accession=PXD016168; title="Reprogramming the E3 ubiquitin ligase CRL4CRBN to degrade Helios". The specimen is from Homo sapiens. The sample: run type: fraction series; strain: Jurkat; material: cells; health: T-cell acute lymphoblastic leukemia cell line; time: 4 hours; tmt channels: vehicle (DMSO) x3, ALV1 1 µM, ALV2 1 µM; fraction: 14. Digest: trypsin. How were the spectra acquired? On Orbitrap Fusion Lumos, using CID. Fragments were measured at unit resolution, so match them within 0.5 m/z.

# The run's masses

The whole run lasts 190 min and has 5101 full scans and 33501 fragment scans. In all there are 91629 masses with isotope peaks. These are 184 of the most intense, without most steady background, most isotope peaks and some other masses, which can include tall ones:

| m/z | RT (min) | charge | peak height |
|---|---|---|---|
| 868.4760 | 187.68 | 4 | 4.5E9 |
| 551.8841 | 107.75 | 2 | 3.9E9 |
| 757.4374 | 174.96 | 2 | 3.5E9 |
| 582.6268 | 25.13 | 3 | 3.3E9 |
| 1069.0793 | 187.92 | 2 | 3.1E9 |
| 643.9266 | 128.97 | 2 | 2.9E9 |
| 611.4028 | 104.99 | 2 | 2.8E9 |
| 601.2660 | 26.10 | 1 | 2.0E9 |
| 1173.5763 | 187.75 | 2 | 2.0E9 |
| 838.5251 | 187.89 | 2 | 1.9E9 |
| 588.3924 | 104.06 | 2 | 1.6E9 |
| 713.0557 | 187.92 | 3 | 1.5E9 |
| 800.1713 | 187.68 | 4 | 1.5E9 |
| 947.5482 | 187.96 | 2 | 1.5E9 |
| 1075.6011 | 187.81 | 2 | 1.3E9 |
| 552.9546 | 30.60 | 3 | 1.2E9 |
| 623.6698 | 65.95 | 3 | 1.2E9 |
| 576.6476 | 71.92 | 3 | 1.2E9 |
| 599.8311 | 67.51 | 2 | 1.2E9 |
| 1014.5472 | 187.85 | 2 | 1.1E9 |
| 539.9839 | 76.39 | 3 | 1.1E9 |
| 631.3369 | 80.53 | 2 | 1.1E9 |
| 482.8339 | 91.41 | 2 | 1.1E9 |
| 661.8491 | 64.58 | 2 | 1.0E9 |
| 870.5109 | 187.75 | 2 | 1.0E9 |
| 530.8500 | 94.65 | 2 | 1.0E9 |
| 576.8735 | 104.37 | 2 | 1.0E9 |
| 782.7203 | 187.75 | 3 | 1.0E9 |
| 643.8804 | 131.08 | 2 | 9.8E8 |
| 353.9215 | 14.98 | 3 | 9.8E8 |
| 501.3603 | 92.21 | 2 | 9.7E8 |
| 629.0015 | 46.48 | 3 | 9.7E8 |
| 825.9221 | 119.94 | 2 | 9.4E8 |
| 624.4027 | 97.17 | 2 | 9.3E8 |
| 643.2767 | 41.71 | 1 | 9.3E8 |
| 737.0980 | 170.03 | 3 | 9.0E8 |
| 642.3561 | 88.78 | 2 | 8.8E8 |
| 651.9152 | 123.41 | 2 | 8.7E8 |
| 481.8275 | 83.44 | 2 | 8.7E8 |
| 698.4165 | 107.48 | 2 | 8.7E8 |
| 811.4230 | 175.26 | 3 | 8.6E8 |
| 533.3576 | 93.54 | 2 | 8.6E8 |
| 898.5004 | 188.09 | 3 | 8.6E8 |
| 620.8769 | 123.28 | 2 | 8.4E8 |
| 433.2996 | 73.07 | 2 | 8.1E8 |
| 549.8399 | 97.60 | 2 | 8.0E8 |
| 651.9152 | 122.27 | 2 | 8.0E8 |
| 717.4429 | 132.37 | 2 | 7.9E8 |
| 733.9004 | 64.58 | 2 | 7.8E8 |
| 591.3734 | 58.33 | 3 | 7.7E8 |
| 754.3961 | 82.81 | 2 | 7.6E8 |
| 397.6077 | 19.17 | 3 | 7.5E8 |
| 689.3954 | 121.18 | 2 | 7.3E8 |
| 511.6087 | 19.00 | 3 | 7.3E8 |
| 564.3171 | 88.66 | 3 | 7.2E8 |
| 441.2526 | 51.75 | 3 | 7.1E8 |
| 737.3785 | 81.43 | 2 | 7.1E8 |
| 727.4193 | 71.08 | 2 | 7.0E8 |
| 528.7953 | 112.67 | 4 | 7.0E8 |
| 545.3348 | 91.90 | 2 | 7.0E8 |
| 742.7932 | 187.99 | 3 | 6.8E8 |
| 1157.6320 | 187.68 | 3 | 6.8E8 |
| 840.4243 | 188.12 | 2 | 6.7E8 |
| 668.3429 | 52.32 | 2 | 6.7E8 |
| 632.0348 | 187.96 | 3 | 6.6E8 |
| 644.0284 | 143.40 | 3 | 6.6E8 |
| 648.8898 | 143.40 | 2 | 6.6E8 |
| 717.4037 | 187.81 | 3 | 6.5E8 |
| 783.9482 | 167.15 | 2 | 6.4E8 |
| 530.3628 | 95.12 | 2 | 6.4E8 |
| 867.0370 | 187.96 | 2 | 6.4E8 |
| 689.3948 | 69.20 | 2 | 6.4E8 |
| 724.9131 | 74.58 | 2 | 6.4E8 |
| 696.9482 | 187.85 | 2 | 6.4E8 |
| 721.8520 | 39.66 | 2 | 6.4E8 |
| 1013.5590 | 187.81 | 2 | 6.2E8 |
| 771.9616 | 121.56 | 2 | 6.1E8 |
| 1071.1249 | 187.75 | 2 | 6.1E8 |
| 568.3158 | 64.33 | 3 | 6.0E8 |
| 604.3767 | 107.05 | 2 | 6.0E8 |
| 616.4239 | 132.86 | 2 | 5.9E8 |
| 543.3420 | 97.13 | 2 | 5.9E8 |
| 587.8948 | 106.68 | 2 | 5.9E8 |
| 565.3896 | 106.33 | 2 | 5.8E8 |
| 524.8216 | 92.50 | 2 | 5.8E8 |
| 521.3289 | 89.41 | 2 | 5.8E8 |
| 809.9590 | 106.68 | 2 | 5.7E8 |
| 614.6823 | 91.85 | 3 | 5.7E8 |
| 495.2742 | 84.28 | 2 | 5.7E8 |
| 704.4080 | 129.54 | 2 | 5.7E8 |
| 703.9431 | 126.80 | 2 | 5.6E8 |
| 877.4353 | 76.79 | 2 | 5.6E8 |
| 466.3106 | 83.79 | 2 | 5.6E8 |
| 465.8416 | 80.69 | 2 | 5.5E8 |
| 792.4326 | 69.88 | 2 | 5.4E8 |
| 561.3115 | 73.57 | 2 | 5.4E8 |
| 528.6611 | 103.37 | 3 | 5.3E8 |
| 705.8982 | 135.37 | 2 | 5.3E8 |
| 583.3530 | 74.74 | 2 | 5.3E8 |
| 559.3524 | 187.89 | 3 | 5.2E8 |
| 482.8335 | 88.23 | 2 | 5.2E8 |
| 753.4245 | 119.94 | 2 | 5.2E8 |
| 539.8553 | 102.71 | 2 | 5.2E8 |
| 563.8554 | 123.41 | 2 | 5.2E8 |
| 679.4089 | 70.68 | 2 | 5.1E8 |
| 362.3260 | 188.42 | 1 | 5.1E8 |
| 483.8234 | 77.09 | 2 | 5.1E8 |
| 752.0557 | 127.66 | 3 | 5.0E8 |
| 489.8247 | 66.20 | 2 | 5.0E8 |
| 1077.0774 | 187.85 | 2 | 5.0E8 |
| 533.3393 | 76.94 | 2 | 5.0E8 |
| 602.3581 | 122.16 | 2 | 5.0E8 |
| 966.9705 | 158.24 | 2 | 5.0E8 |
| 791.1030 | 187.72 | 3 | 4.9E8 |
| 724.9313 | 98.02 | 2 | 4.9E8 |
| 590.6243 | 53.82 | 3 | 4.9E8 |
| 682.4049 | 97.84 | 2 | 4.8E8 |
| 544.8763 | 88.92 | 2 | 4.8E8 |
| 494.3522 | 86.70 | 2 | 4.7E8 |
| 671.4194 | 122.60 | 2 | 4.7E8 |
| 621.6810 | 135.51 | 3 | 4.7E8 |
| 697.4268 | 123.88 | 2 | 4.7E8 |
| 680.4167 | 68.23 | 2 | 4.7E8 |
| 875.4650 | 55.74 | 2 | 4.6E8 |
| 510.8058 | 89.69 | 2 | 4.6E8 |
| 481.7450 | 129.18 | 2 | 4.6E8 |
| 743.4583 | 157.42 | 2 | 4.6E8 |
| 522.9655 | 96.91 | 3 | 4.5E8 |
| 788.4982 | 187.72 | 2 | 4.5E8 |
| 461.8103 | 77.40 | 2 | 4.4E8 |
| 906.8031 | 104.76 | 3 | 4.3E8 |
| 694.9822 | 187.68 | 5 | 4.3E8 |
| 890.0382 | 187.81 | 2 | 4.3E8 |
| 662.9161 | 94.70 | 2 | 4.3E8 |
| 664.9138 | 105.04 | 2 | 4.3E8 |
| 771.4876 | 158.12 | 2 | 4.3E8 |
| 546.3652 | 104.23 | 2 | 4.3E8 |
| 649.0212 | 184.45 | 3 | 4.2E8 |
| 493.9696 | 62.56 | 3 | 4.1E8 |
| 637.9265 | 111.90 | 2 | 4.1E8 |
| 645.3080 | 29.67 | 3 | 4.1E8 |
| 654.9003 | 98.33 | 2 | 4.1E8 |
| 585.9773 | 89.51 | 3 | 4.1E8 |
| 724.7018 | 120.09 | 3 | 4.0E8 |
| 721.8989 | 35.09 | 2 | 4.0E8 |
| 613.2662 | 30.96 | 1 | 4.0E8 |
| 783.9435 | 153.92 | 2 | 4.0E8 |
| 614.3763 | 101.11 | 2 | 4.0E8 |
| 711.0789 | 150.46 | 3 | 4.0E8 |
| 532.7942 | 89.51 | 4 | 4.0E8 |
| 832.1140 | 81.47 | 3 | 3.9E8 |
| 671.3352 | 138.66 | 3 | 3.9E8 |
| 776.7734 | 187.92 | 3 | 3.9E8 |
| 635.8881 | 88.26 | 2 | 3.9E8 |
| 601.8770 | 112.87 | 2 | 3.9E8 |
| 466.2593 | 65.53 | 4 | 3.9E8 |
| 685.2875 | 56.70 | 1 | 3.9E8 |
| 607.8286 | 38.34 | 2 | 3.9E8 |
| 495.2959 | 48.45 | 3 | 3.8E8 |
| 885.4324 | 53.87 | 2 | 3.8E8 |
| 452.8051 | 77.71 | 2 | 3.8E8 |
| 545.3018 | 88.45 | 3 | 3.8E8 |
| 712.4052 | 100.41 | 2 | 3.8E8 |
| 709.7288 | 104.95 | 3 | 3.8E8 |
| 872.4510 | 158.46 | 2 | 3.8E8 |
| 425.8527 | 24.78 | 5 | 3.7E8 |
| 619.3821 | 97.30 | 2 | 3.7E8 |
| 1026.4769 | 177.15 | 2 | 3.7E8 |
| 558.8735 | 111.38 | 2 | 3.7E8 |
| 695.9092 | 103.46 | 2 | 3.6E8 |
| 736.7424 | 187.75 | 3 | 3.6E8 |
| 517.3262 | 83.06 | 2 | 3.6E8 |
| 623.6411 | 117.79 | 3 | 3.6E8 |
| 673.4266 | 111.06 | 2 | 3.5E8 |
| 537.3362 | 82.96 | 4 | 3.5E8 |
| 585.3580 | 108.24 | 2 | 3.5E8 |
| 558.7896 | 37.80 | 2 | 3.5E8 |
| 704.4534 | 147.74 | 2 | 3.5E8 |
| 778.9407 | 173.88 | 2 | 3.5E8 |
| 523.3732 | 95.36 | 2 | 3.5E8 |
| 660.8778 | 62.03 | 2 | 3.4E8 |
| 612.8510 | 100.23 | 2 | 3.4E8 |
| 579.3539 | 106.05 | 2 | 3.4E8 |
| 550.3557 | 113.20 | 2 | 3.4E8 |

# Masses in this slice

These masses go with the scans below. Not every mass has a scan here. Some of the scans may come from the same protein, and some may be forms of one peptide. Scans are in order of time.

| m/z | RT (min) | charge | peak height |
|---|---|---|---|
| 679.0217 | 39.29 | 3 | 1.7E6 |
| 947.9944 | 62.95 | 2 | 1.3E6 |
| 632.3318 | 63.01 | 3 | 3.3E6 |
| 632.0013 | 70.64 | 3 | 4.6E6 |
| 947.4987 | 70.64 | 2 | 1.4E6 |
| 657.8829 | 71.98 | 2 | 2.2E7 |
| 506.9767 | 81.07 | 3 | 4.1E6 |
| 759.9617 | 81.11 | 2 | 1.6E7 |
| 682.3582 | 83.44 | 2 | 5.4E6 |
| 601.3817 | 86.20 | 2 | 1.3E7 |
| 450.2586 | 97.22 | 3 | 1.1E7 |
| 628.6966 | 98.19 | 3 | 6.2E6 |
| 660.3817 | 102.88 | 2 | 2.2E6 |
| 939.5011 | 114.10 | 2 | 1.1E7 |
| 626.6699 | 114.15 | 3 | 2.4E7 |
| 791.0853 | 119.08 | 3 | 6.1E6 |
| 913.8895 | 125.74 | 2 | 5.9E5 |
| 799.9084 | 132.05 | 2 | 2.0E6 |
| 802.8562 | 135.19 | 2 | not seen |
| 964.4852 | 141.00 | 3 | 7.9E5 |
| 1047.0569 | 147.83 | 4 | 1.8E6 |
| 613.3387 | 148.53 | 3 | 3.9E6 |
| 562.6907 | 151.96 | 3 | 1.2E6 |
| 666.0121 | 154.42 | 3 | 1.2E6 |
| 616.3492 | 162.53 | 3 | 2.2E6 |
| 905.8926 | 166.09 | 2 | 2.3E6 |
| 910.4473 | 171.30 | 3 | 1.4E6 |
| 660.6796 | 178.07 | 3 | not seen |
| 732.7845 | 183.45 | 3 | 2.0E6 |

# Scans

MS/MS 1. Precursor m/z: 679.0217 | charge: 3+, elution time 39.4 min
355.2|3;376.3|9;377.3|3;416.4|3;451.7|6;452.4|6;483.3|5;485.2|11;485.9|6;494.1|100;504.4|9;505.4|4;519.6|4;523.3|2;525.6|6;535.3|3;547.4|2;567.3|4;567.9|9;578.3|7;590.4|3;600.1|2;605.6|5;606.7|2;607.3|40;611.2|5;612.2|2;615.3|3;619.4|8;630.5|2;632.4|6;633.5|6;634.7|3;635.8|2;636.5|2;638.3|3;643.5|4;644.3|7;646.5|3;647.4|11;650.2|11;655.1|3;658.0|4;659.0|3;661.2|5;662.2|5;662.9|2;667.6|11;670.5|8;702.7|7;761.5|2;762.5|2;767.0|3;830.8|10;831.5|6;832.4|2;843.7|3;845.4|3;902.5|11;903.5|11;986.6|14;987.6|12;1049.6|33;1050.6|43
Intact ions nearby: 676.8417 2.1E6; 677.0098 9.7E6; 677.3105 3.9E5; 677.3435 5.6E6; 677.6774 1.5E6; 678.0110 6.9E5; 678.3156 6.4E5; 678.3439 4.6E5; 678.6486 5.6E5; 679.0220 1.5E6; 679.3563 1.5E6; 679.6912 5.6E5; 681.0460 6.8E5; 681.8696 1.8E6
Assignment: (tmt)-QQSEEAFPQEQQK(tmt)
P(correct): 0.99
Source protein: D-glucuronyl C5-epimerase (GLCE, O94923)
Fragment ions: y1 = 376.3 | y1 M+1 = 377.3 | y6^2 = 494.1 | y2 = 504.4 | y2 M+1 = 505.4 | y3 = 632.4 | y9^2 = 667.6 | y4 = 761.5 | b5 = 831.5 | b5 M+1 = 832.4 | b6 = 902.5 | y6 = 986.6 | b7 = 1049.6

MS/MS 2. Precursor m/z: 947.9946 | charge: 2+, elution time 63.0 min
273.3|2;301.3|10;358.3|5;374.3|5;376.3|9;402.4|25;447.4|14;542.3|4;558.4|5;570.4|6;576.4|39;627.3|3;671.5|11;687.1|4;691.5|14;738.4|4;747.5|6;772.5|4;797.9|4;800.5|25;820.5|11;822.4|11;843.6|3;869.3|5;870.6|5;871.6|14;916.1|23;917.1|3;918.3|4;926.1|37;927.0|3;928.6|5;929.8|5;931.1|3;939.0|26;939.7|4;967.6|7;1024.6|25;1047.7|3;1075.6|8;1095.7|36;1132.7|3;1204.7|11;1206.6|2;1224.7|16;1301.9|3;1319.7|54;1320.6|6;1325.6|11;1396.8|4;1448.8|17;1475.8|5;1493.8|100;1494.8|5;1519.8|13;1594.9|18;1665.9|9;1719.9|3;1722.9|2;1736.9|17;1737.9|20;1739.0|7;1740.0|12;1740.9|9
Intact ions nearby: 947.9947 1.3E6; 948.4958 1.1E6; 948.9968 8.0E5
Assignment: (tmt)-ATPATEAGFEDEAK(tmt)
P(correct): 0.99
Source protein: Sterol regulatory element-binding protein 2 (SREBF2, Q12772)
Fragment ions: a1 = 273.3 | b1 = 301.3 | y1-H2O = 358.3 | a2 = 374.3 | y1 = 376.3 | b2 = 402.4 | y2 = 447.4 | a4 = 542.3 | y3-H2O = 558.4 | b4 = 570.4 | y3 = 576.4 | b5 = 671.5 | y4 = 691.5 | y12-H2O^2 = 738.4 | y12^2 = 747.5 | a6 = 772.5 | y13^2 = 797.9 | b6 = 800.5 | y5 = 820.5 | a7 = 843.6 | b7 = 871.6 | b8 = 928.6 | precursor-H2O^2 = 939.0 | y6 = 967.6 | y7 = 1024.6 | a9 = 1047.7 | b9 = 1075.6 | y8 = 1095.7 | b10 = 1204.7 | y9-H2O = 1206.6 | y9 = 1224.7 | b11 = 1319.7 | b11 M+1 = 1320.6 | y10 = 1325.6 | y11 = 1396.8 | b12 = 1448.8 | y12-H2O = 1475.8 | y12 = 1493.8 | y12 M+1 = 1494.8 | b13 = 1519.8 | y13 = 1594.9

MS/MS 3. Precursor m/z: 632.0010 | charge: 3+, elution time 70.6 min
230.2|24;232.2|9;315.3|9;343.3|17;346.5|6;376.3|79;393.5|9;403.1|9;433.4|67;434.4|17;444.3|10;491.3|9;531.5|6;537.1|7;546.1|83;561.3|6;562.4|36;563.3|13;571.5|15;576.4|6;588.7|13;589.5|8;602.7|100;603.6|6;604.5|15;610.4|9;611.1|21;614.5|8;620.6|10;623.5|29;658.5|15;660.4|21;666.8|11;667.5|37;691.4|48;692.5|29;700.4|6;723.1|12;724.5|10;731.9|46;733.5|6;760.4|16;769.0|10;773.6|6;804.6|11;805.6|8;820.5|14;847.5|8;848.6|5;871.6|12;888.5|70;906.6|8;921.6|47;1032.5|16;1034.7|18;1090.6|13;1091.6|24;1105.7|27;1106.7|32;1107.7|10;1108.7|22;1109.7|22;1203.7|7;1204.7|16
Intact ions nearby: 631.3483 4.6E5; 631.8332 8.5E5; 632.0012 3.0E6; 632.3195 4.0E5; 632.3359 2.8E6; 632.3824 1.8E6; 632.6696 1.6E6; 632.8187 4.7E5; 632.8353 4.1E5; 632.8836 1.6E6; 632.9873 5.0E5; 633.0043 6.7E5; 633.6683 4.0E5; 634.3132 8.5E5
Assignment: (tmt)-EIVEM(ox)NEIEEGK(tmt)
P(correct): 0.99
Source protein: STE20-like serine/threonine-protein kinase (SLK, Q9H2G2)
Fragment ions: y4^2 = 346.5 | y1 = 376.3 | y2 = 433.4 | y2 M+1 = 434.4 | a2 = 444.3 | b7^2 = 546.1 | y3 = 562.4 | y3 M+1 = 563.3 | b3 = 571.5 | b8^2 = 602.7 | b9^2 = 666.8 | y4 = 691.4 | b4 = 700.4 | y5 = 804.6 | b5 = 847.5 | b7 = 1090.6 | b8 = 1203.7

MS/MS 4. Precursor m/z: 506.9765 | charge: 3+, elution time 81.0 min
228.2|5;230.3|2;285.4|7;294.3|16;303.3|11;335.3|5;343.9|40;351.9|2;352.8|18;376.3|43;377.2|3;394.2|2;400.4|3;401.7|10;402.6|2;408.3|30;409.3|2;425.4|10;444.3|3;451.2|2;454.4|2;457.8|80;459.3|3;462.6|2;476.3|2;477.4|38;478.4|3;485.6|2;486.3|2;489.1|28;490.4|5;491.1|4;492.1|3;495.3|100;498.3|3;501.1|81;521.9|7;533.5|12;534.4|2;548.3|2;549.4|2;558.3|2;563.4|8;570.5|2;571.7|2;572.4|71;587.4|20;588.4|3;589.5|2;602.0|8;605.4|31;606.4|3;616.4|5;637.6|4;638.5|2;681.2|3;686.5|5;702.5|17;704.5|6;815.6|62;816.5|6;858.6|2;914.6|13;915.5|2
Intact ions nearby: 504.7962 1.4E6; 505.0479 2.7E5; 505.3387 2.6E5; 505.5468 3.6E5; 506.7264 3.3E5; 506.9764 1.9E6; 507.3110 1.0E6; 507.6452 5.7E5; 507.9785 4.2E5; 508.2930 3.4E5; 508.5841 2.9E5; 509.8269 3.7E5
Assignment: (tmt)-TEELIVQTK(tmt)
P(correct): 0.99
Source protein: Neurolysin, mitochondrial (NLN, Q9BYT8)
Fragment ions: a1 or y3^2 = 303.3 | y4^2 = 352.8 | y1 = 376.3 | y1 M+1 = 377.2 | b5^2 = 408.3 | b6^2 = 457.8 | y2 = 477.4 | y2 M+1 = 478.4 | precursor-H2O^3 = 501.1 | b8-H2O^2 = 563.4 | b8^2 = 572.4 | y3-H2O = 587.4 | y3 = 605.4 | y3 M+1 = 606.4 | y4-H2O = 686.5 | b4 = 702.5 | y4 = 704.5 | b5 = 815.6 | b5 M+1 = 816.5 | b6 = 914.6 | b6 M+1 = 915.5

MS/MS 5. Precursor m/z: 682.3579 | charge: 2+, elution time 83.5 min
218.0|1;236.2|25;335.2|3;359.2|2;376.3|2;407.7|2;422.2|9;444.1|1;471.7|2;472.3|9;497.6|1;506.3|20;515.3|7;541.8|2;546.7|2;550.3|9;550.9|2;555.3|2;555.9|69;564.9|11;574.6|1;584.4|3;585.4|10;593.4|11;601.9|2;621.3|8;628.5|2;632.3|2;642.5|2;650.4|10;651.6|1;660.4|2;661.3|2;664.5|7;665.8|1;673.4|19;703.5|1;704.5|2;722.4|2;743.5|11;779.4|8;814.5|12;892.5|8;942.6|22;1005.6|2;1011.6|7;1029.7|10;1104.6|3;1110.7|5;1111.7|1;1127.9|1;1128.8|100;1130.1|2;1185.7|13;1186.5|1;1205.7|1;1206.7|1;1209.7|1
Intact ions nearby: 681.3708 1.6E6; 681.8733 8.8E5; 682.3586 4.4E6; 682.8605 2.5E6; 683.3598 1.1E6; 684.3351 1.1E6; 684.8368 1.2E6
Assignment: (tmt)-EILGTAQSVGC(cam)
P(correct): 0.99
Source protein: Large ribosomal subunit protein uL11 (RPL12, P30050)
Fragment ions: y2 = 236.2 | y3 = 335.2 | y4 = 422.2 | b2 = 472.3 | y5 = 550.3 | b3 = 585.4 | y6 = 621.3 | b4 = 642.5 | precursor-H2O^2 = 673.4 | b5 = 743.5 | y8 = 779.4 | b6 = 814.5 | y9 = 892.5 | b7 = 942.6 | y10 = 1005.6 | b8-H2O = 1011.6 | b8 = 1029.7 | b9-H2O = 1110.7 | b9 = 1128.8 | b10 = 1185.7

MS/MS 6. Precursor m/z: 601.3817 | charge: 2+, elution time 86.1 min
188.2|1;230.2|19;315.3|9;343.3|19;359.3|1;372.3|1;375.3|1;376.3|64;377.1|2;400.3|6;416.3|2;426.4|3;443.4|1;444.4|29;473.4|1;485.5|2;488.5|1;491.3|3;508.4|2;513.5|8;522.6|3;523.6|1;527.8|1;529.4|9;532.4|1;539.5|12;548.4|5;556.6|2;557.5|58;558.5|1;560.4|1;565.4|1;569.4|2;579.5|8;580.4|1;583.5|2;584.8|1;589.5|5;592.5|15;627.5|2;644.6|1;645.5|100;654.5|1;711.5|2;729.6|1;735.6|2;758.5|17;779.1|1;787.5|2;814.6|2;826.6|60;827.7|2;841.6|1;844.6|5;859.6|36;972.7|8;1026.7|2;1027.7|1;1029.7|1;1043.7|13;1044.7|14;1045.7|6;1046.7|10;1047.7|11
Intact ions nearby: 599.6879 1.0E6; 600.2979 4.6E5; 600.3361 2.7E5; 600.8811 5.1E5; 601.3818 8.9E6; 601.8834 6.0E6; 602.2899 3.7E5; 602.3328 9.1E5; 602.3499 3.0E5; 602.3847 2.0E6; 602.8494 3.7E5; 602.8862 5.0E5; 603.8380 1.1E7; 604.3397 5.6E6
Assignment: (tmt)-LTLPGDK(tmt)
P(correct): 0.99
Source protein: Zinc finger C3H1 domain-containing protein (ZFC3H1, O60293)
Fragment ions: a1 = 315.3 | b1 = 343.3 | y1 = 376.3 | b2-H2O = 426.4 | b2 = 444.4 | y2 = 491.3 | a3 = 529.4 | b3-H2O = 539.5 | y3 = 548.4 | b3 = 557.5 | b3 M+1 = 558.5 | precursor-H2O^2 = 592.5 | y4 = 645.5 | y5 = 758.5 | b6 = 826.6 | b6 M+1 = 827.7 | y6 = 859.6

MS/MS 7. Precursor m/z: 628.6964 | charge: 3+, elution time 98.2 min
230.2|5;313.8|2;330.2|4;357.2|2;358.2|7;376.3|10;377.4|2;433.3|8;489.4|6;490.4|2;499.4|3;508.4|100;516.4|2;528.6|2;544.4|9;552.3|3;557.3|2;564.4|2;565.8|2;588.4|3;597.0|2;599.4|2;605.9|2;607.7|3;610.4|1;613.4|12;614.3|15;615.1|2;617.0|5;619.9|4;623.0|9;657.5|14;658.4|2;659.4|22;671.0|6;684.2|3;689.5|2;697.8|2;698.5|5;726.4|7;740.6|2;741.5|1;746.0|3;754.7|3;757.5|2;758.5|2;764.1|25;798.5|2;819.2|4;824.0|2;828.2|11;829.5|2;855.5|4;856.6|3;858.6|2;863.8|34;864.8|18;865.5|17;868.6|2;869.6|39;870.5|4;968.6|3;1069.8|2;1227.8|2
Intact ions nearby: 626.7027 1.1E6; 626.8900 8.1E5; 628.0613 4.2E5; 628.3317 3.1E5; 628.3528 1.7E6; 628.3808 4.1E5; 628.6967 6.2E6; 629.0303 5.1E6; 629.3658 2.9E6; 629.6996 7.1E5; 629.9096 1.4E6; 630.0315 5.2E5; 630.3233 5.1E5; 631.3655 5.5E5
Assignment: (tmt)-QWLPDVTRPEGK(tmt)
P(correct): 0.99
Source protein: Histone-binding protein RBBP4 (RBBP4, Q09028)
Fragment ions: y1 = 376.3 | y1 M+1 = 377.4 | y2 = 433.3 | y7-H2O^2 = 499.4 | y7^2 = 508.4 | b2 = 544.4 | y8^2 = 565.8 | b8^2 = 613.4 | y9^2 = 614.3 | precursor-H2O^3 = 623.0 | b3 = 657.5 | b3 M+1 = 658.4 | y4 = 659.4 | y10^2 = 671.0 | b11-H2O^2 = 746.0 | y11^2 = 764.1 | b5 = 869.6 | b5 M+1 = 870.5 | b6 = 968.6

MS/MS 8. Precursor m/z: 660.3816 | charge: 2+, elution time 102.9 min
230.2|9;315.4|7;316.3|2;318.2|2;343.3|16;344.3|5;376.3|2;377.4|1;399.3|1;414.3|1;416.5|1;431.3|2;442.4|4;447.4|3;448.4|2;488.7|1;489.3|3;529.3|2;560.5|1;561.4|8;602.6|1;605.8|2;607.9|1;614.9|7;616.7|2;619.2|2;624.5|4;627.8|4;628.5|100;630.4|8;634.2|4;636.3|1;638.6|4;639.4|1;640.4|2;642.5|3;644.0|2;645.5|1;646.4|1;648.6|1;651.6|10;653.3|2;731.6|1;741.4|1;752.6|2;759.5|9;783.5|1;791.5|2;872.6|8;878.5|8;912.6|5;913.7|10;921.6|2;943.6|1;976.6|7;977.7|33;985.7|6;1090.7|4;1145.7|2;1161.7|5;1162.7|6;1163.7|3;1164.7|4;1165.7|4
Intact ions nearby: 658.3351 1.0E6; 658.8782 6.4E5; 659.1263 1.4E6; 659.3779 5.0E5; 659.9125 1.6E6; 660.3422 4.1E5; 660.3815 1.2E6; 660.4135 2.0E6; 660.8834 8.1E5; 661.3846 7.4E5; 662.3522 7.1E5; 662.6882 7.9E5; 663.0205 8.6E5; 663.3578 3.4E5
Assignment: (tmt)-LVSTEILC(cam)R
P(correct): 0.99
Source protein: Cell division cycle-associated protein 4 (CDCA4, Q9BXL8)
Fragment ions: a1 = 315.4 | b1 = 343.3 | b2 = 442.4 | y8^2 = 489.3 | y4 = 561.4 | b4 = 630.4 | precursor-H2O^2 = 651.6 | b5 = 759.5 | b6 = 872.6 | y7 = 878.5 | y8 = 977.7 | b7 = 985.7 | b8 = 1145.7

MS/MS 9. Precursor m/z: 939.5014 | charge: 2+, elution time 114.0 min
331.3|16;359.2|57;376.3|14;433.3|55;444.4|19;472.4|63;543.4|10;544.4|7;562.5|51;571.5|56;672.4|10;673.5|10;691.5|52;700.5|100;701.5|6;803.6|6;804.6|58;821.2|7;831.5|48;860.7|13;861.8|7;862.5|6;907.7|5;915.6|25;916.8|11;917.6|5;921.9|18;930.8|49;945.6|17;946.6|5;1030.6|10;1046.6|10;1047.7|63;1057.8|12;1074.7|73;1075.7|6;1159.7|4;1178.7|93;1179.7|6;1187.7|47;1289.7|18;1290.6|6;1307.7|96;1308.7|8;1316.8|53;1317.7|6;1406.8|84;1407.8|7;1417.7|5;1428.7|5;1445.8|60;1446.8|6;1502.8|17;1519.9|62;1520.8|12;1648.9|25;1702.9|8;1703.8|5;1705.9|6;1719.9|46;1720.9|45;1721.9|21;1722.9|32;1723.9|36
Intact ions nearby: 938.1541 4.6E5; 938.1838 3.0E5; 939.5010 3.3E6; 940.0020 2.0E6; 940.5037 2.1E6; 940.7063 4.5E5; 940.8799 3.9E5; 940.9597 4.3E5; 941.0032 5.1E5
Compared with scan 3, the neutral mass is about 15.99 Da lighter. Recurring here: scan 3's b3, b4, y1, y2, y3, y4 and y5. Shifted by that mass: scan 3's b5 to 831.5, b7 to 1074.7, b8 to 1187.7.
Assignment: (tmt)-EIVEMNEIEEGK(tmt)
P(correct): 0.99
Source protein: STE20-like serine/threonine-protein kinase (SLK, Q9H2G2)
Fragment ions: a1 = 331.3 | b1 = 359.2 | y1 = 376.3 | y2 = 433.3 | a2 = 444.4 | b2 = 472.4 | a3 = 543.4 | y3 = 562.5 | b3 = 571.5 | a4 = 672.4 | y4-H2O = 673.5 | y4 = 691.5 | b4 = 700.5 | b4 M+1 = 701.5 | a5 = 803.6 | y5 = 804.6 | b5 = 831.5 | y6-H2O = 915.6 | y6-H2O M+1 = 916.8 | precursor-H2O^2 = 930.8 | b6 = 945.6 | b6 M+1 = 946.6 | y7-NH3 = 1030.6 | a7 = 1046.6 | y7 = 1047.7 | b7 = 1074.7 | b7 M+1 = 1075.7 | a8 = 1159.7 | y8 = 1178.7 | y8 M+1 = 1179.7 | b8 = 1187.7 | y9-H2O = 1289.7 | y9 = 1307.7 | y9 M+1 = 1308.7 | b9 = 1316.8 | b9 M+1 = 1317.7 | y10 = 1406.8 | y10 M+1 = 1407.8 | a10 = 1417.7 | b10-NH3 = 1428.7 | b10 = 1445.8 | b10 M+1 = 1446.8 | b11 = 1502.8 | y11 = 1519.9 | y11 M+1 = 1520.8

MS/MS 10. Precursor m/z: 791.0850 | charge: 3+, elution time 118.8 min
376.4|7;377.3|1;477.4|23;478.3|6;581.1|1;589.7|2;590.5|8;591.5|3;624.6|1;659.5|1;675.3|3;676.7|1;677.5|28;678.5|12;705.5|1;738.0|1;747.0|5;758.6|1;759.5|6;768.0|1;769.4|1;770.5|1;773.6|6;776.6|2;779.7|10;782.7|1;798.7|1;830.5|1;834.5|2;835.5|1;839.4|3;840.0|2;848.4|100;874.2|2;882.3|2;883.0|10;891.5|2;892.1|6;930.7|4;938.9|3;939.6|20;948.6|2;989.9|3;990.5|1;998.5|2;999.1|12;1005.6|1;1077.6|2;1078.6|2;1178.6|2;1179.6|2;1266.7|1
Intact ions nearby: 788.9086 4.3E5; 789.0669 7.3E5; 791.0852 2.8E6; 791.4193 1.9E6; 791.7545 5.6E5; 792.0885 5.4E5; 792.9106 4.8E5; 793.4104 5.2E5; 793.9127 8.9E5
Assignment: (tmt)-TLNFEDQTSTDNVSITK(tmt)
P(correct): 0.99
Source protein: Zinc finger C3H1 domain-containing protein (ZFC3H1, O60293)
Fragment ions: y1 = 376.4 | y1 M+1 = 377.3 | y2 = 477.4 | y2 M+1 = 478.3 | y3 = 590.5 | y3 M+1 = 591.5 | y4 = 677.5 | y4 M+1 = 678.5 | y5-NH3 = 759.5 | b5 = 834.5 | b5 M+1 = 835.5 | b13^2 = 848.4 | b14^2 = 891.5 | b15-H2O^2 = 938.9 | b8 = 1178.6

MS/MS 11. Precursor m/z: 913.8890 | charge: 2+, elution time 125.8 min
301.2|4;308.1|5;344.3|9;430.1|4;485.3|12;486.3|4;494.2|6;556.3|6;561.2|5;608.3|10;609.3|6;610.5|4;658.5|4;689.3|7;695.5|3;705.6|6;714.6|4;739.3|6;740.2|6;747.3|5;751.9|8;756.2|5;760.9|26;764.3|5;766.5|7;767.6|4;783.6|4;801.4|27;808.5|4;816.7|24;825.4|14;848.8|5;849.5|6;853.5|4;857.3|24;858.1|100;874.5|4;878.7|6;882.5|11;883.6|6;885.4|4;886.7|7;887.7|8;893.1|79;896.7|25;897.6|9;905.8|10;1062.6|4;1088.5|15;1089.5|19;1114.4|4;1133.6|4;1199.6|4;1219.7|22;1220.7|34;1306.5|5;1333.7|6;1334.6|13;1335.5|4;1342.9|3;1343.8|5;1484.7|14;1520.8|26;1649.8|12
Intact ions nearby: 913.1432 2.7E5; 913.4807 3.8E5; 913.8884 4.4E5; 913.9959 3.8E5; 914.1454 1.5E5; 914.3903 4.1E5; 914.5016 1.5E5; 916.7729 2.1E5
Assignment: (tmt)-NPDGTM(ox)NLMNWEC(cam)
P(correct): 0.85
Also possible: none of these (0.15)
Source protein: SUMO-conjugating enzyme UBC9 (UBE2I, P63279)
Fragment ions: y2 = 308.1 | b1 = 344.3 | y3 = 494.2 | b3 = 556.3 | y4 = 608.3 | b5 = 714.6 | y5 = 739.3 | precursor-NH3^2 = 905.8 | b8 = 1088.5 | b9 = 1219.7 | b10 = 1333.7

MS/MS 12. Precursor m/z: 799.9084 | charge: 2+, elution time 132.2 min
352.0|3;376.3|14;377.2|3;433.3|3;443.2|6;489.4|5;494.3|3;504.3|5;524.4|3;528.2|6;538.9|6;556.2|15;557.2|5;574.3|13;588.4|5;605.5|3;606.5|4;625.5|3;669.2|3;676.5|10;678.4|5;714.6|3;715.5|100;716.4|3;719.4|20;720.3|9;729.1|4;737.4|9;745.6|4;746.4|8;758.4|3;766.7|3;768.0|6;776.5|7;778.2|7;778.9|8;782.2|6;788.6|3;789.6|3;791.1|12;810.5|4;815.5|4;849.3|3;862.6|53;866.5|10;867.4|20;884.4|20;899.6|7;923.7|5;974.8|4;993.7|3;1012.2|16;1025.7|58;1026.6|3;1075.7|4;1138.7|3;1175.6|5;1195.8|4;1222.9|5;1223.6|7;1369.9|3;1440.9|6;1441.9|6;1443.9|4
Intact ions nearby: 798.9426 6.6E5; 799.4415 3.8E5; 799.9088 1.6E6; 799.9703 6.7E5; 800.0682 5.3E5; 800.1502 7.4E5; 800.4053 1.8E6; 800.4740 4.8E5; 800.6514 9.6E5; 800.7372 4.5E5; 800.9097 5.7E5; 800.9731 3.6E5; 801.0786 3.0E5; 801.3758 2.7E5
Assignment: ENC(cam)GIYFPEIK(tmt)
P(correct): 0.99
Source protein: 5'-nucleotidase domain-containing protein 1 (NT5DC1, Q5TFE4)
Fragment ions: y1 or a3 = 376.3 | b4-H2O = 443.2 | y2 = 489.4 | b5-H2O = 556.2 | b5 = 574.3 | y9^2 = 678.4 | y4 = 715.5 | y4 M+1 = 716.4 | b6-H2O = 719.4 | b6 = 737.4 | precursor-H2O^2 = 791.1 | y5 = 862.6 | b7-H2O = 866.5 | b7-NH3 = 867.4 | b7 = 884.4 | y6 = 1025.7 | y6 M+1 = 1026.6 | y7 = 1138.7 | y8 = 1195.8 | b10 = 1223.6

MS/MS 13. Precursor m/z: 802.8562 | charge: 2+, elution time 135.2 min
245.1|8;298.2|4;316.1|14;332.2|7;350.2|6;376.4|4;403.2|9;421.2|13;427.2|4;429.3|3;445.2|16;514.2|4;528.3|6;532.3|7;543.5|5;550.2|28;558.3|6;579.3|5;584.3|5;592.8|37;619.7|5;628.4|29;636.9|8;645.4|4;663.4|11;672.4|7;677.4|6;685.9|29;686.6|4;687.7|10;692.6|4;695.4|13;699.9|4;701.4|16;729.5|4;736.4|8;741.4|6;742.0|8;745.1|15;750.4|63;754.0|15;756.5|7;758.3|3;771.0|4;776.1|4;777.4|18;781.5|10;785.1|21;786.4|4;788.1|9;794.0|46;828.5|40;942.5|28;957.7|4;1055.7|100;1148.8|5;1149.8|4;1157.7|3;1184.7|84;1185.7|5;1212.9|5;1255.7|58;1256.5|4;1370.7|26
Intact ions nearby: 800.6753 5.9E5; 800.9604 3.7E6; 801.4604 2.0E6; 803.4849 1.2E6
Assignment: not identified

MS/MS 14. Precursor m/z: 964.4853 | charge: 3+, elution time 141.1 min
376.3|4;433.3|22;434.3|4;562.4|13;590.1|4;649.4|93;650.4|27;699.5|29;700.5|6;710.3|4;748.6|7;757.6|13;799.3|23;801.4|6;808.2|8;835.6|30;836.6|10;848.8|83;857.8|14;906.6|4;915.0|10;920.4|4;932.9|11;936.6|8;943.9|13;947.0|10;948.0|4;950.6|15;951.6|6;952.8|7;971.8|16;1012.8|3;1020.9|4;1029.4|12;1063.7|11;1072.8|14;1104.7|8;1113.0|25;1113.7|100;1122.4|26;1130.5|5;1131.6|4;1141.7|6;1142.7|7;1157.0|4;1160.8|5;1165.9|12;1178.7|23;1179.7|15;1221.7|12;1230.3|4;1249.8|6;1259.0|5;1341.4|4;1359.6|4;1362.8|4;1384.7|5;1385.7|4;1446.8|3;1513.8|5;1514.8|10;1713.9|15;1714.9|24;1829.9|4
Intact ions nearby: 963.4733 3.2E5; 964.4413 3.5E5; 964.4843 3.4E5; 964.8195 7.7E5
Assignment: (tmt)-LENLPDTEDQETVDIN(deam)SVSEGK(tmt)
P(correct): 0.98
Source protein: STE20-like serine/threonine-protein kinase (SLK, Q9H2G2)
Fragment ions: y1 = 376.3 | y2 = 433.3 | y2 M+1 = 434.3 | y3 = 562.4 | y9^2 = 590.1 | y4 = 649.4 | y4 M+1 = 650.4 | b4 = 699.5 | b4 M+1 = 700.5 | b11^2 = 757.6 | b12^2 = 808.2 | y6 = 835.6 | y6 M+1 = 836.6 | b13-H2O^2 = 848.8 | b13^2 = 857.8 | b14^2 = 915.0 | y7 = 950.6 | y7 M+1 = 951.6 | b15^2 = 971.8 | b7 = 1012.8 | b16^2 = 1029.4 | y8 or b17-H2O^2 = 1063.7 | b17^2 = 1072.8 | b18^2 = 1122.4 | b8 = 1141.7 | y9-H2O = 1160.8 | b19^2 = 1165.9 | y9 = 1178.7 | y9 M+1 = 1179.7 | b20^2 = 1230.3 | b21-H2O^2 = 1249.8 | b10 = 1384.7 | b10 M+1 = 1385.7 | b11 = 1513.8 | b13 = 1713.9

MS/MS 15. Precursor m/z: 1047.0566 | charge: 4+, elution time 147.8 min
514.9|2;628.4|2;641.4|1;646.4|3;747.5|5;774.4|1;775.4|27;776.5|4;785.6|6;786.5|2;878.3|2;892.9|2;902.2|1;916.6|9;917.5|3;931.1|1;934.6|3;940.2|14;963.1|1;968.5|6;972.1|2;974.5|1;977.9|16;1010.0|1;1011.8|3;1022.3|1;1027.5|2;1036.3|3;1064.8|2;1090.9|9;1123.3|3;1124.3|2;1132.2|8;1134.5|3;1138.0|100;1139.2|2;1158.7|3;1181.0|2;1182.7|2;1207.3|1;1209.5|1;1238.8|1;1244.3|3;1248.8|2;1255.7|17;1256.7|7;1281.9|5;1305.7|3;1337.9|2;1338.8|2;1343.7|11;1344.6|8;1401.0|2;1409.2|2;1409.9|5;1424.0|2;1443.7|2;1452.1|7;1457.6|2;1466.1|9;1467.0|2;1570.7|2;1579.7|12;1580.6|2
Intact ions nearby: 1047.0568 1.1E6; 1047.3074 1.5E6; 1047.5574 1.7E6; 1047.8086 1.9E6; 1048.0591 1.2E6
Assignment: (tmt)-NSSQEPRPTLSNTIQRPQLGPTANLPLEMGSGQLAPR
P(correct): 0.99
Source protein: Aryl hydrocarbon receptor nuclear translocator (ARNT, P27540)
Fragment ions: b7^2 = 514.9 | b4 = 646.4 | a5 = 747.5 | b5 = 775.4 | b5 M+1 = 776.5 | y8 = 785.6 | y8 M+1 = 786.5 | y9 = 916.6 | y9 M+1 = 917.5 | b24^3 = 940.2 | b25^3 = 977.9 | b28^3 = 1090.9 | y32^3 = 1138.0 | y11 = 1158.7 | y12 = 1255.7 | y12 M+1 = 1256.7 | b23-H2O^2 or b23-NH3^2 = 1343.7 | b24^2 = 1409.2 | b25^2 = 1466.1 | y30^2 = 1579.7

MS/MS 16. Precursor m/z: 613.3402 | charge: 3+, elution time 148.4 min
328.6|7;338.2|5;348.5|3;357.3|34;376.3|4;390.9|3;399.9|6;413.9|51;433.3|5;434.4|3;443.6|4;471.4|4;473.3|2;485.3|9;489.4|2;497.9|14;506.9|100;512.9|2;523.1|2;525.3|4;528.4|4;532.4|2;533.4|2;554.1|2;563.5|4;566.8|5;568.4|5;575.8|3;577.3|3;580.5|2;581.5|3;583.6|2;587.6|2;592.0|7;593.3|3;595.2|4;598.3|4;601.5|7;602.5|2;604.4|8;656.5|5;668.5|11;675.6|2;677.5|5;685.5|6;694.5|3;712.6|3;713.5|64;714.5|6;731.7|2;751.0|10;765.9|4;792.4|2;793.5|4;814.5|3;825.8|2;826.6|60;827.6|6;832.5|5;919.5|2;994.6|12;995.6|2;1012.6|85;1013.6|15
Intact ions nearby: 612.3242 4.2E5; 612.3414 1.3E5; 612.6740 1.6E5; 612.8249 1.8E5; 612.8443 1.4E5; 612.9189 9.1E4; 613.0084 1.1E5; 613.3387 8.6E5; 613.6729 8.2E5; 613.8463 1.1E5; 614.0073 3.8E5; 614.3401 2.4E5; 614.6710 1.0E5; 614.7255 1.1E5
Assignment: (tmt)-VAAGQGLPTESLFYR
P(correct): 0.99
Source protein: Probable methyltransferase-like protein 25 (METTL25, Q8N6Q8)
Fragment ions: y2 = 338.2 | b6^2 = 357.3 | b7^2 = 413.9 | b3 = 471.4 | y3 = 485.3 | y8-H2O^2 = 497.9 | y8^2 = 506.9 | b4 = 528.4 | y9^2 = 563.5 | y10^2 = 592.0 | y4 = 598.3 | b5 = 656.5 | b12-H2O^2 = 668.5 | b12^2 = 677.5 | y5 = 685.5 | b6 = 713.5 | b6 M+1 = 714.5 | b13^2 = 751.0 | y6 = 814.5 | b7 = 826.6 | b7 M+1 = 827.6 | b14^2 = 832.5 | y8-H2O = 994.6 | y8 = 1012.6 | y8 M+1 = 1013.6

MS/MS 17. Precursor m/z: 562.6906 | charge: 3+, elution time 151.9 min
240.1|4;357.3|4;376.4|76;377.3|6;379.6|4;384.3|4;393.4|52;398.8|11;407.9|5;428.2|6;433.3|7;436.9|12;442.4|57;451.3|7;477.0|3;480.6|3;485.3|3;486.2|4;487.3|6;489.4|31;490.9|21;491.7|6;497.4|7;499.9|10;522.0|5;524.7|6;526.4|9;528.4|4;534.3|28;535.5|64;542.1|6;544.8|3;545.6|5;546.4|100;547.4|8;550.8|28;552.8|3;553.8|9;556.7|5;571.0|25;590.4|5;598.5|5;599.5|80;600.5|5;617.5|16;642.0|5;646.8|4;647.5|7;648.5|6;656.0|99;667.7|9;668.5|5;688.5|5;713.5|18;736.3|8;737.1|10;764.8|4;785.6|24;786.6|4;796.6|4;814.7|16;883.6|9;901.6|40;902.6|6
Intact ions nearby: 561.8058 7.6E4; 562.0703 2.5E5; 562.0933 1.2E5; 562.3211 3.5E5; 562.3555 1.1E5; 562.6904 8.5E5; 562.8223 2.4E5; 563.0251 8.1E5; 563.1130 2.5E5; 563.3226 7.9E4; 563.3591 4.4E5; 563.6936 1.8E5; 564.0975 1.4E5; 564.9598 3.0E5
Assignment: (tmt)-AVSLLTSPAAGIK(tmt)
P(correct): 0.99
Source protein: Nuclear protein MDM1 (MDM1, Q8TC05)
Fragment ions: y1 = 376.4 | y1 M+1 = 377.3 | y6^2 = 393.4 | b6-H2O^2 = 398.8 | b6^2 = 407.9 | y7^2 = 436.9 | b7-H2O^2 = 442.4 | b7^2 = 451.3 | y2 = 489.4 | b8-H2O^2 = 490.9 | b8^2 = 499.9 | b9-H2O^2 = 526.4 | y3-H2O = 528.4 | b9^2 = 535.5 | y3 = 546.4 | y3 M+1 = 547.4 | b10^2 = 571.0 | b11^2 or y4-H2O = 599.5 | y4 = 617.5 | b12^2 = 656.0 | y5 = 688.5 | b5 = 713.5 | y6 = 785.6 | y6 M+1 = 786.6 | b6-H2O = 796.6 | b6 = 814.7 | b7-H2O = 883.6 | b7 = 901.6 | b7 M+1 = 902.6

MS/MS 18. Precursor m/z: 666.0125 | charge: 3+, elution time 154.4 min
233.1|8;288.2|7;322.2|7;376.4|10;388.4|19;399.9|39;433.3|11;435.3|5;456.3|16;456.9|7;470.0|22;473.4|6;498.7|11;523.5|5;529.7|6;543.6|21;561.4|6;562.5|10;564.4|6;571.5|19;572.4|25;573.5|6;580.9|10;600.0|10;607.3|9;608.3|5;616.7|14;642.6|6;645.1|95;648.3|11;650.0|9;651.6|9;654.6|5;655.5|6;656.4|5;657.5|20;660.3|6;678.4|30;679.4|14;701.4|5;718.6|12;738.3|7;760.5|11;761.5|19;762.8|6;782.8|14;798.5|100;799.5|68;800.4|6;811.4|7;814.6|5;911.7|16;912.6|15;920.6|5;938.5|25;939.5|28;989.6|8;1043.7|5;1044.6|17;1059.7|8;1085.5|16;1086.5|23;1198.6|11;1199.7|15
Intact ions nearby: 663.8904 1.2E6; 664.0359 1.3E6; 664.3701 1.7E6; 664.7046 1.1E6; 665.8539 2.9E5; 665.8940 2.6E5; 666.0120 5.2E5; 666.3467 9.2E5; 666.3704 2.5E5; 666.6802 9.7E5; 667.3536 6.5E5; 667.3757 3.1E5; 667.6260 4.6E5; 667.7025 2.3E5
Assignment: (tmt)-TM(ox)EAPYFLPEHIFR
P(correct): 0.99
Source protein: Protein EFR3 homolog A (EFR3A, Q14156)
Fragment ions: y2 = 322.2 | b5^2 = 388.4 | y6^2 = 399.9 | y3 = 435.3 | y7^2 = 456.3 | b7^2 = 543.6 | y4 = 572.4 | y4 M+1 = 573.5 | b8^2 = 600.0 | b3 = 607.3 | b9^2 = 648.3 | b4 = 678.4 | b4 M+1 = 679.4 | y5 = 701.4 | y6 = 798.5 | b13^2 or y7 = 911.7 | b6-H2O = 920.6 | b6 = 938.5 | b7 = 1085.5 | b8 = 1198.6

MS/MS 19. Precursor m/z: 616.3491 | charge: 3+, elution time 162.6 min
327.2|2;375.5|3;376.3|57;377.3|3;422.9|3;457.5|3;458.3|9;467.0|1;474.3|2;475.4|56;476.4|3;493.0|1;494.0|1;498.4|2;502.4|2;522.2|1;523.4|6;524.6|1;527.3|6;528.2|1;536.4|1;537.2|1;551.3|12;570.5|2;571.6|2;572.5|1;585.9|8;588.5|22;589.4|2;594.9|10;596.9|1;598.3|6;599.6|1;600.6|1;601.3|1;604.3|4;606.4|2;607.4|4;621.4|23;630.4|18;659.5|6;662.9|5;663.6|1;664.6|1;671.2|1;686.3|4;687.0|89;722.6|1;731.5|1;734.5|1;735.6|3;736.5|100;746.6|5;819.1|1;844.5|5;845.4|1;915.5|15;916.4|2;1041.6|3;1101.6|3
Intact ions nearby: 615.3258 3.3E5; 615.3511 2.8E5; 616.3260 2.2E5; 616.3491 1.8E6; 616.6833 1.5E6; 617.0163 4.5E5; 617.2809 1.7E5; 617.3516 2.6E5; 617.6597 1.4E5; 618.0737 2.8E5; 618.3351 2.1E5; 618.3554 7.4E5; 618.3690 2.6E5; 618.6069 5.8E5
Assignment: (tmt)-EQEDIAWSALVK(tmt)
P(correct): 0.99
Source protein: Probable methyltransferase-like protein 25 (METTL25, Q8N6Q8)
Fragment ions: y1 = 376.3 | y1 M+1 = 377.3 | y2-H2O = 457.5 | b6^2 = 458.3 | y2 = 475.4 | y2 M+1 = 476.4 | b7^2 = 551.3 | y3-H2O = 570.5 | b8-H2O^2 = 585.9 | y3 = 588.5 | y3 M+1 = 589.4 | b8^2 = 594.9 | b3-H2O = 598.3 | y9-H2O^2 = 607.4 | b9-H2O^2 = 621.4 | b9^2 = 630.4 | y4 = 659.5 | b10^2 = 687.0 | b11^2 = 736.5 | y5 = 746.6 | b5 = 844.5 | b5 M+1 = 845.4 | b6 = 915.5 | b6 M+1 = 916.4 | b7 = 1101.6

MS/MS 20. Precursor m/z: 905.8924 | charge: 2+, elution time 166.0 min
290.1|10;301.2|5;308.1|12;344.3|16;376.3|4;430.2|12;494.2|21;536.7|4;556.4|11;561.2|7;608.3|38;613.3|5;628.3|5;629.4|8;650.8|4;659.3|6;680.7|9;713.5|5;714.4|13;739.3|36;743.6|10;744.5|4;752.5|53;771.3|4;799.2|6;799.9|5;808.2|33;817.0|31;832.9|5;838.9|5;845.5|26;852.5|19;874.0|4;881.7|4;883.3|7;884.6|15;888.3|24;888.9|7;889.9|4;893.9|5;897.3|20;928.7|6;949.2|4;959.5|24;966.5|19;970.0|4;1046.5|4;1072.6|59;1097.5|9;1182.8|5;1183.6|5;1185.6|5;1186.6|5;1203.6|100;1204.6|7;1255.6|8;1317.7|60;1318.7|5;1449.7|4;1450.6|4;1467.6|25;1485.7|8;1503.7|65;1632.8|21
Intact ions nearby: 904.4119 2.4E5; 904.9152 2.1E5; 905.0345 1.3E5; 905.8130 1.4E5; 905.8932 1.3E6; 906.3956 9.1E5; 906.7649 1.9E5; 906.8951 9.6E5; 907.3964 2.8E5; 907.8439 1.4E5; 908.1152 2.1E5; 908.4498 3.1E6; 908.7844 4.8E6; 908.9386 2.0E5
Relative to scan 11, this peptide measures about 15.99 Da lighter. Recurring here: that scan's b1, b3, b5, y2, y3, y4 and y5. Moved by the same mass: that scan's b8 to 1072.6, b9 to 1203.6, b10 to 1317.7.
Assignment: (tmt)-NPDGTMNLMNWEC(cam)
P(correct): 0.99
Source protein: SUMO-conjugating enzyme UBC9 (UBE2I, P63279)
Fragment ions: y2-H2O = 290.1 | y2 = 308.1 | b1 = 344.3 | y3 = 494.2 | b3 = 556.4 | y4 = 608.3 | b4 = 613.3 | b5 = 714.4 | y5 = 739.3 | b6 = 845.5 | y6 = 852.5 | b7 = 959.5 | y7 = 966.5 | b8 = 1072.6 | y8 = 1097.5 | b9-H2O = 1185.6 | b9 = 1203.6 | b9 M+1 = 1204.6 | y10 = 1255.6 | b10 = 1317.7 | b10 M+1 = 1318.7 | y12-H2O = 1449.7 | y12 = 1467.6 | b11-H2O = 1485.7 | b11 = 1503.7 | b12 = 1632.8

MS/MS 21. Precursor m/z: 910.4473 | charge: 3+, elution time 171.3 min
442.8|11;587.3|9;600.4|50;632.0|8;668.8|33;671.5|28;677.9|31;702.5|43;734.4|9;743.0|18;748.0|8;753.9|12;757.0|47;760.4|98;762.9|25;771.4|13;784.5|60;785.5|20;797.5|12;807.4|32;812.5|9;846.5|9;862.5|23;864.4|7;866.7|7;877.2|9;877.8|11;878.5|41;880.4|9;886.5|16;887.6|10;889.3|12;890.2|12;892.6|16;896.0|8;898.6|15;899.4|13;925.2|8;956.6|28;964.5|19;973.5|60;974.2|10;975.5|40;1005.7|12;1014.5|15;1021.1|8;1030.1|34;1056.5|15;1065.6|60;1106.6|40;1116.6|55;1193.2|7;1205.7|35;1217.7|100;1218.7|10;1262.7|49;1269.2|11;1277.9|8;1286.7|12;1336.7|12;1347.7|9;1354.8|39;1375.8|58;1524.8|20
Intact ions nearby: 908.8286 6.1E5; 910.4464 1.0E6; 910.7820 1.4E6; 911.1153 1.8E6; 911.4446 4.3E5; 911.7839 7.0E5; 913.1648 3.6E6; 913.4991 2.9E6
Assignment: (tmt)-DLEDC(cam)LMVGLHTC(cam)GDLAPNTLR
P(correct): 0.99
Source protein: Probable methyltransferase-like protein 25 (METTL25, Q8N6Q8)
Fragment ions: b3 = 587.3 | y5 = 600.4 | b9^2 = 632.0 | y6 = 671.5 | y12^2 = 677.9 | b4 = 702.5 | y13^2 = 734.4 | b11-H2O^2 = 748.0 | b11^2 = 757.0 | y14^2 = 762.9 | y7 = 784.5 | y7 M+1 = 785.5 | b12^2 = 807.4 | y15^2 = 812.5 | b5 = 862.5 | y9 = 956.6 | b15-H2O^2 = 964.5 | b15^2 = 973.5 | b6 = 975.5 | y18-H2O^2 = 1005.7 | y18^2 = 1014.5 | b16-H2O^2 = 1021.1 | b16^2 = 1030.1 | b17^2 = 1065.6 | b7 = 1106.6 | y10 = 1116.6 | y21^2 = 1193.2 | b8 = 1205.7 | y11 = 1217.7 | y11 M+1 = 1218.7 | b9 = 1262.7 | b21-H2O^2 = 1269.2 | a10 = 1347.7 | y12 = 1354.8 | b10 = 1375.8 | y14 = 1524.8

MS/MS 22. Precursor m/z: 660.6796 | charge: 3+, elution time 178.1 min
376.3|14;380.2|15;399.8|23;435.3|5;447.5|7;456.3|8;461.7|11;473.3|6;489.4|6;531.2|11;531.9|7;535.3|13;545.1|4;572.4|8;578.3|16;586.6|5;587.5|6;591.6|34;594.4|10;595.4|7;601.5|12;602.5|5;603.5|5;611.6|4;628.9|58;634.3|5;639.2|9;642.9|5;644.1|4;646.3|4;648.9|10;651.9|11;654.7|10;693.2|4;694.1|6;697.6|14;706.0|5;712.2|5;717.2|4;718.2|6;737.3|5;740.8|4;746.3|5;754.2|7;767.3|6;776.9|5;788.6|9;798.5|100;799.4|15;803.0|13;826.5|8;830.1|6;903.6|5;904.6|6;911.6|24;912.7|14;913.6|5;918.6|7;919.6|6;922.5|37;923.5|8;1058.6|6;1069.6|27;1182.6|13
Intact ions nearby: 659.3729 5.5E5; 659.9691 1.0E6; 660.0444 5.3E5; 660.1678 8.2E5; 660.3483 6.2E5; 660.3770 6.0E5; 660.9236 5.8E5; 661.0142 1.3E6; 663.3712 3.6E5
Relative to scan 18, this peptide measures about 16.00 Da lighter. The peaks in common include that scan's y3, y4, y6, y6^2 and y7^2. Shifted by that mass, divided by the ion's charge: scan 18's b5^2 to 380.2, b6 to 922.5, b7 to 1069.6, b7^2 to 535.3, b8 to 1182.6.
Assignment: (tmt)-TMEAPYFLPEHIFR
P(correct): 0.99
Source protein: Protein EFR3 homolog A (EFR3A, Q14156)
Fragment ions: b5^2 = 380.2 | y6^2 = 399.8 | y3 = 435.3 | y7^2 = 456.3 | b7^2 = 535.3 | y4 = 572.4 | b3 or b8^2 = 591.6 | y9^2 = 611.6 | precursor-H2O^3 = 654.7 | y6 = 798.5 | y6 M+1 = 799.4 | b12^2 = 830.1 | b13^2 = 903.6 | y7 = 911.6 | y7 M+1 = 912.7 | b6 = 922.5 | b6 M+1 = 923.5 | y8 = 1058.6 | b7 = 1069.6 | b8 = 1182.6

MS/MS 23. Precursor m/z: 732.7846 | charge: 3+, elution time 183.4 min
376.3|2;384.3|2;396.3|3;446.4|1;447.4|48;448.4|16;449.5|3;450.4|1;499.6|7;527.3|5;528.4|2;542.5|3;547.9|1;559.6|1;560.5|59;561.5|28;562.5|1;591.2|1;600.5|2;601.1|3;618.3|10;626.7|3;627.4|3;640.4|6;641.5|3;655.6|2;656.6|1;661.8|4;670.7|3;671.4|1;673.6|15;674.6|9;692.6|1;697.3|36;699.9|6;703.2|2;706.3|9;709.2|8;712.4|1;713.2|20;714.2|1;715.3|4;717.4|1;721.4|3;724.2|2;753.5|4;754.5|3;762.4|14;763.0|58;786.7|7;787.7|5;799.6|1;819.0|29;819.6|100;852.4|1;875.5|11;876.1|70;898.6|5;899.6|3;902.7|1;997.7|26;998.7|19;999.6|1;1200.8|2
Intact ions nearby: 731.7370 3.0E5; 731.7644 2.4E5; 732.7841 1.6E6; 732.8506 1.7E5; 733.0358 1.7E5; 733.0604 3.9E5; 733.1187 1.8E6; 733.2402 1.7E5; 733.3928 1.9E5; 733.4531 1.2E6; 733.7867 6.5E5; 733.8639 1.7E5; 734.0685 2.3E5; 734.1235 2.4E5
Assignment: (tmt)-QAQIEVVPSASALIIK(tmt)A
P(correct): 0.99
Source protein: Large ribosomal subunit protein uL11 (RPL12, P30050)
Fragment ions: y2 = 447.4 | y2 M+1 = 448.4 | y3-H2O = 542.5 | y3 = 560.5 | y3 M+1 = 561.5 | y10^2 = 600.5 | y4 = 673.6 | y4 M+1 = 674.6 | b12^2 = 706.3 | b13-H2O^2 = 753.5 | b13^2 = 762.4 | y5 = 786.7 | b14^2 = 819.0 | b15^2 or y15-H2O^2 = 875.5 | b6 = 898.6 | b6 M+1 = 899.6 | b7 = 997.7 | b7 M+1 = 998.7

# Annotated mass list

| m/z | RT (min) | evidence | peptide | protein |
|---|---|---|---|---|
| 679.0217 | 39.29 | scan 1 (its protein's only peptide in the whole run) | (tmt)-QQSEEAFPQEQQK(tmt) | GLCE (rests on one peptide) |
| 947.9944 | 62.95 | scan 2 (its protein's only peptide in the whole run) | (tmt)-ATPATEAGFEDEAK(tmt) | SREBF2 (rests on one peptide) |
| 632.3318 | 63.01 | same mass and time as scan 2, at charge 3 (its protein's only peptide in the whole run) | (tmt)-ATPATEAGFEDEAK(tmt) | SREBF2 (rests on one peptide) |
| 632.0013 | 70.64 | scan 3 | (tmt)-EIVEM(ox)NEIEEGK(tmt) | SLK |
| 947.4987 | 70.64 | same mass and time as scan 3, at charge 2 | (tmt)-EIVEM(ox)NEIEEGK(tmt) | SLK |
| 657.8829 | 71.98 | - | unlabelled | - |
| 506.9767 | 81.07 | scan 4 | (tmt)-TEELIVQTK(tmt) | NLN |
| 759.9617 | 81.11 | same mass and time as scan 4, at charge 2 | (tmt)-TEELIVQTK(tmt) | NLN |
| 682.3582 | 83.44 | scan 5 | (tmt)-EILGTAQSVGC(cam) | RPL12 |
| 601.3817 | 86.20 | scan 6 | (tmt)-LTLPGDK(tmt) | ZFC3H1 |
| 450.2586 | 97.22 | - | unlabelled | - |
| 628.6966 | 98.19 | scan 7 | (tmt)-QWLPDVTRPEGK(tmt) | RBBP4 |
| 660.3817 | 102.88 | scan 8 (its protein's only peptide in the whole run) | (tmt)-LVSTEILC(cam)R | CDCA4 (rests on one peptide) |
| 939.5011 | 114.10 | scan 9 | (tmt)-EIVEMNEIEEGK(tmt) | SLK |
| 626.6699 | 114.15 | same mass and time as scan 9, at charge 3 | (tmt)-EIVEMNEIEEGK(tmt) | SLK |
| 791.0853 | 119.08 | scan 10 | (tmt)-TLNFEDQTSTDNVSITK(tmt) | ZFC3H1 |
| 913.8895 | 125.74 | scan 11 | (tmt)-NPDGTM(ox)NLMNWEC(cam) | UBE2I |
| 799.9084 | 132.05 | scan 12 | ENC(cam)GIYFPEIK(tmt) | NT5DC1 |
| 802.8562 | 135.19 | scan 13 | unlabelled | - |
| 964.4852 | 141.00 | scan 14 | (tmt)-LENLPDTEDQETVDIN(deam)SVSEGK(tmt) | SLK |
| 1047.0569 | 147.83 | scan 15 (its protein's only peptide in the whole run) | (tmt)-NSSQEPRPTLSNTIQRPQLGPTANLPLEMGSGQLAPR | ARNT (rests on one peptide) |
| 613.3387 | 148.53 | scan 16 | (tmt)-VAAGQGLPTESLFYR | METTL25 |
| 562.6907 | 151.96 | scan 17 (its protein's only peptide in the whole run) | (tmt)-AVSLLTSPAAGIK(tmt) | MDM1 (rests on one peptide) |
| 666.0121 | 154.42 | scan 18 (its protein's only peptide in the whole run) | (tmt)-TM(ox)EAPYFLPEHIFR | EFR3A (rests on one peptide) |
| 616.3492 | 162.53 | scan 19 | (tmt)-EQEDIAWSALVK(tmt) | METTL25 |
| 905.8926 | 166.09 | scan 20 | (tmt)-NPDGTMNLMNWEC(cam) | UBE2I |
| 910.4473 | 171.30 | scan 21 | (tmt)-DLEDC(cam)LMVGLHTC(cam)GDLAPNTLR | METTL25 |
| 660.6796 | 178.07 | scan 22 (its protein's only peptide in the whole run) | (tmt)-TMEAPYFLPEHIFR | EFR3A (rests on one peptide) |
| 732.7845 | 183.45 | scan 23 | (tmt)-QAQIEVVPSASALIIK(tmt)A | RPL12 |

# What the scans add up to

- Scans 3, 9 and 14: 2 peptides of STE20-like serine/threonine-protein kinase (SLK, Q9H2G2). These scans cover residues 430-451 and 604-615 of its 1235 residues.
- Scans 5 and 23: 2 peptides of Large ribosomal subunit protein uL11 (RPL12, P30050). These scans cover residues 68-84 and 131-141 of its 165 residues.
- Scans 6 and 10: 2 peptides of Zinc finger C3H1 domain-containing protein (ZFC3H1, O60293). These scans cover residues 263-279 and 308-314 of its 1989 residues.
- Scans 16, 19 and 21: 3 peptides of Probable methyltransferase-like protein 25 (METTL25, Q8N6Q8). These scans cover residues 375-396, 463-477 and 572-583 of its 603 residues.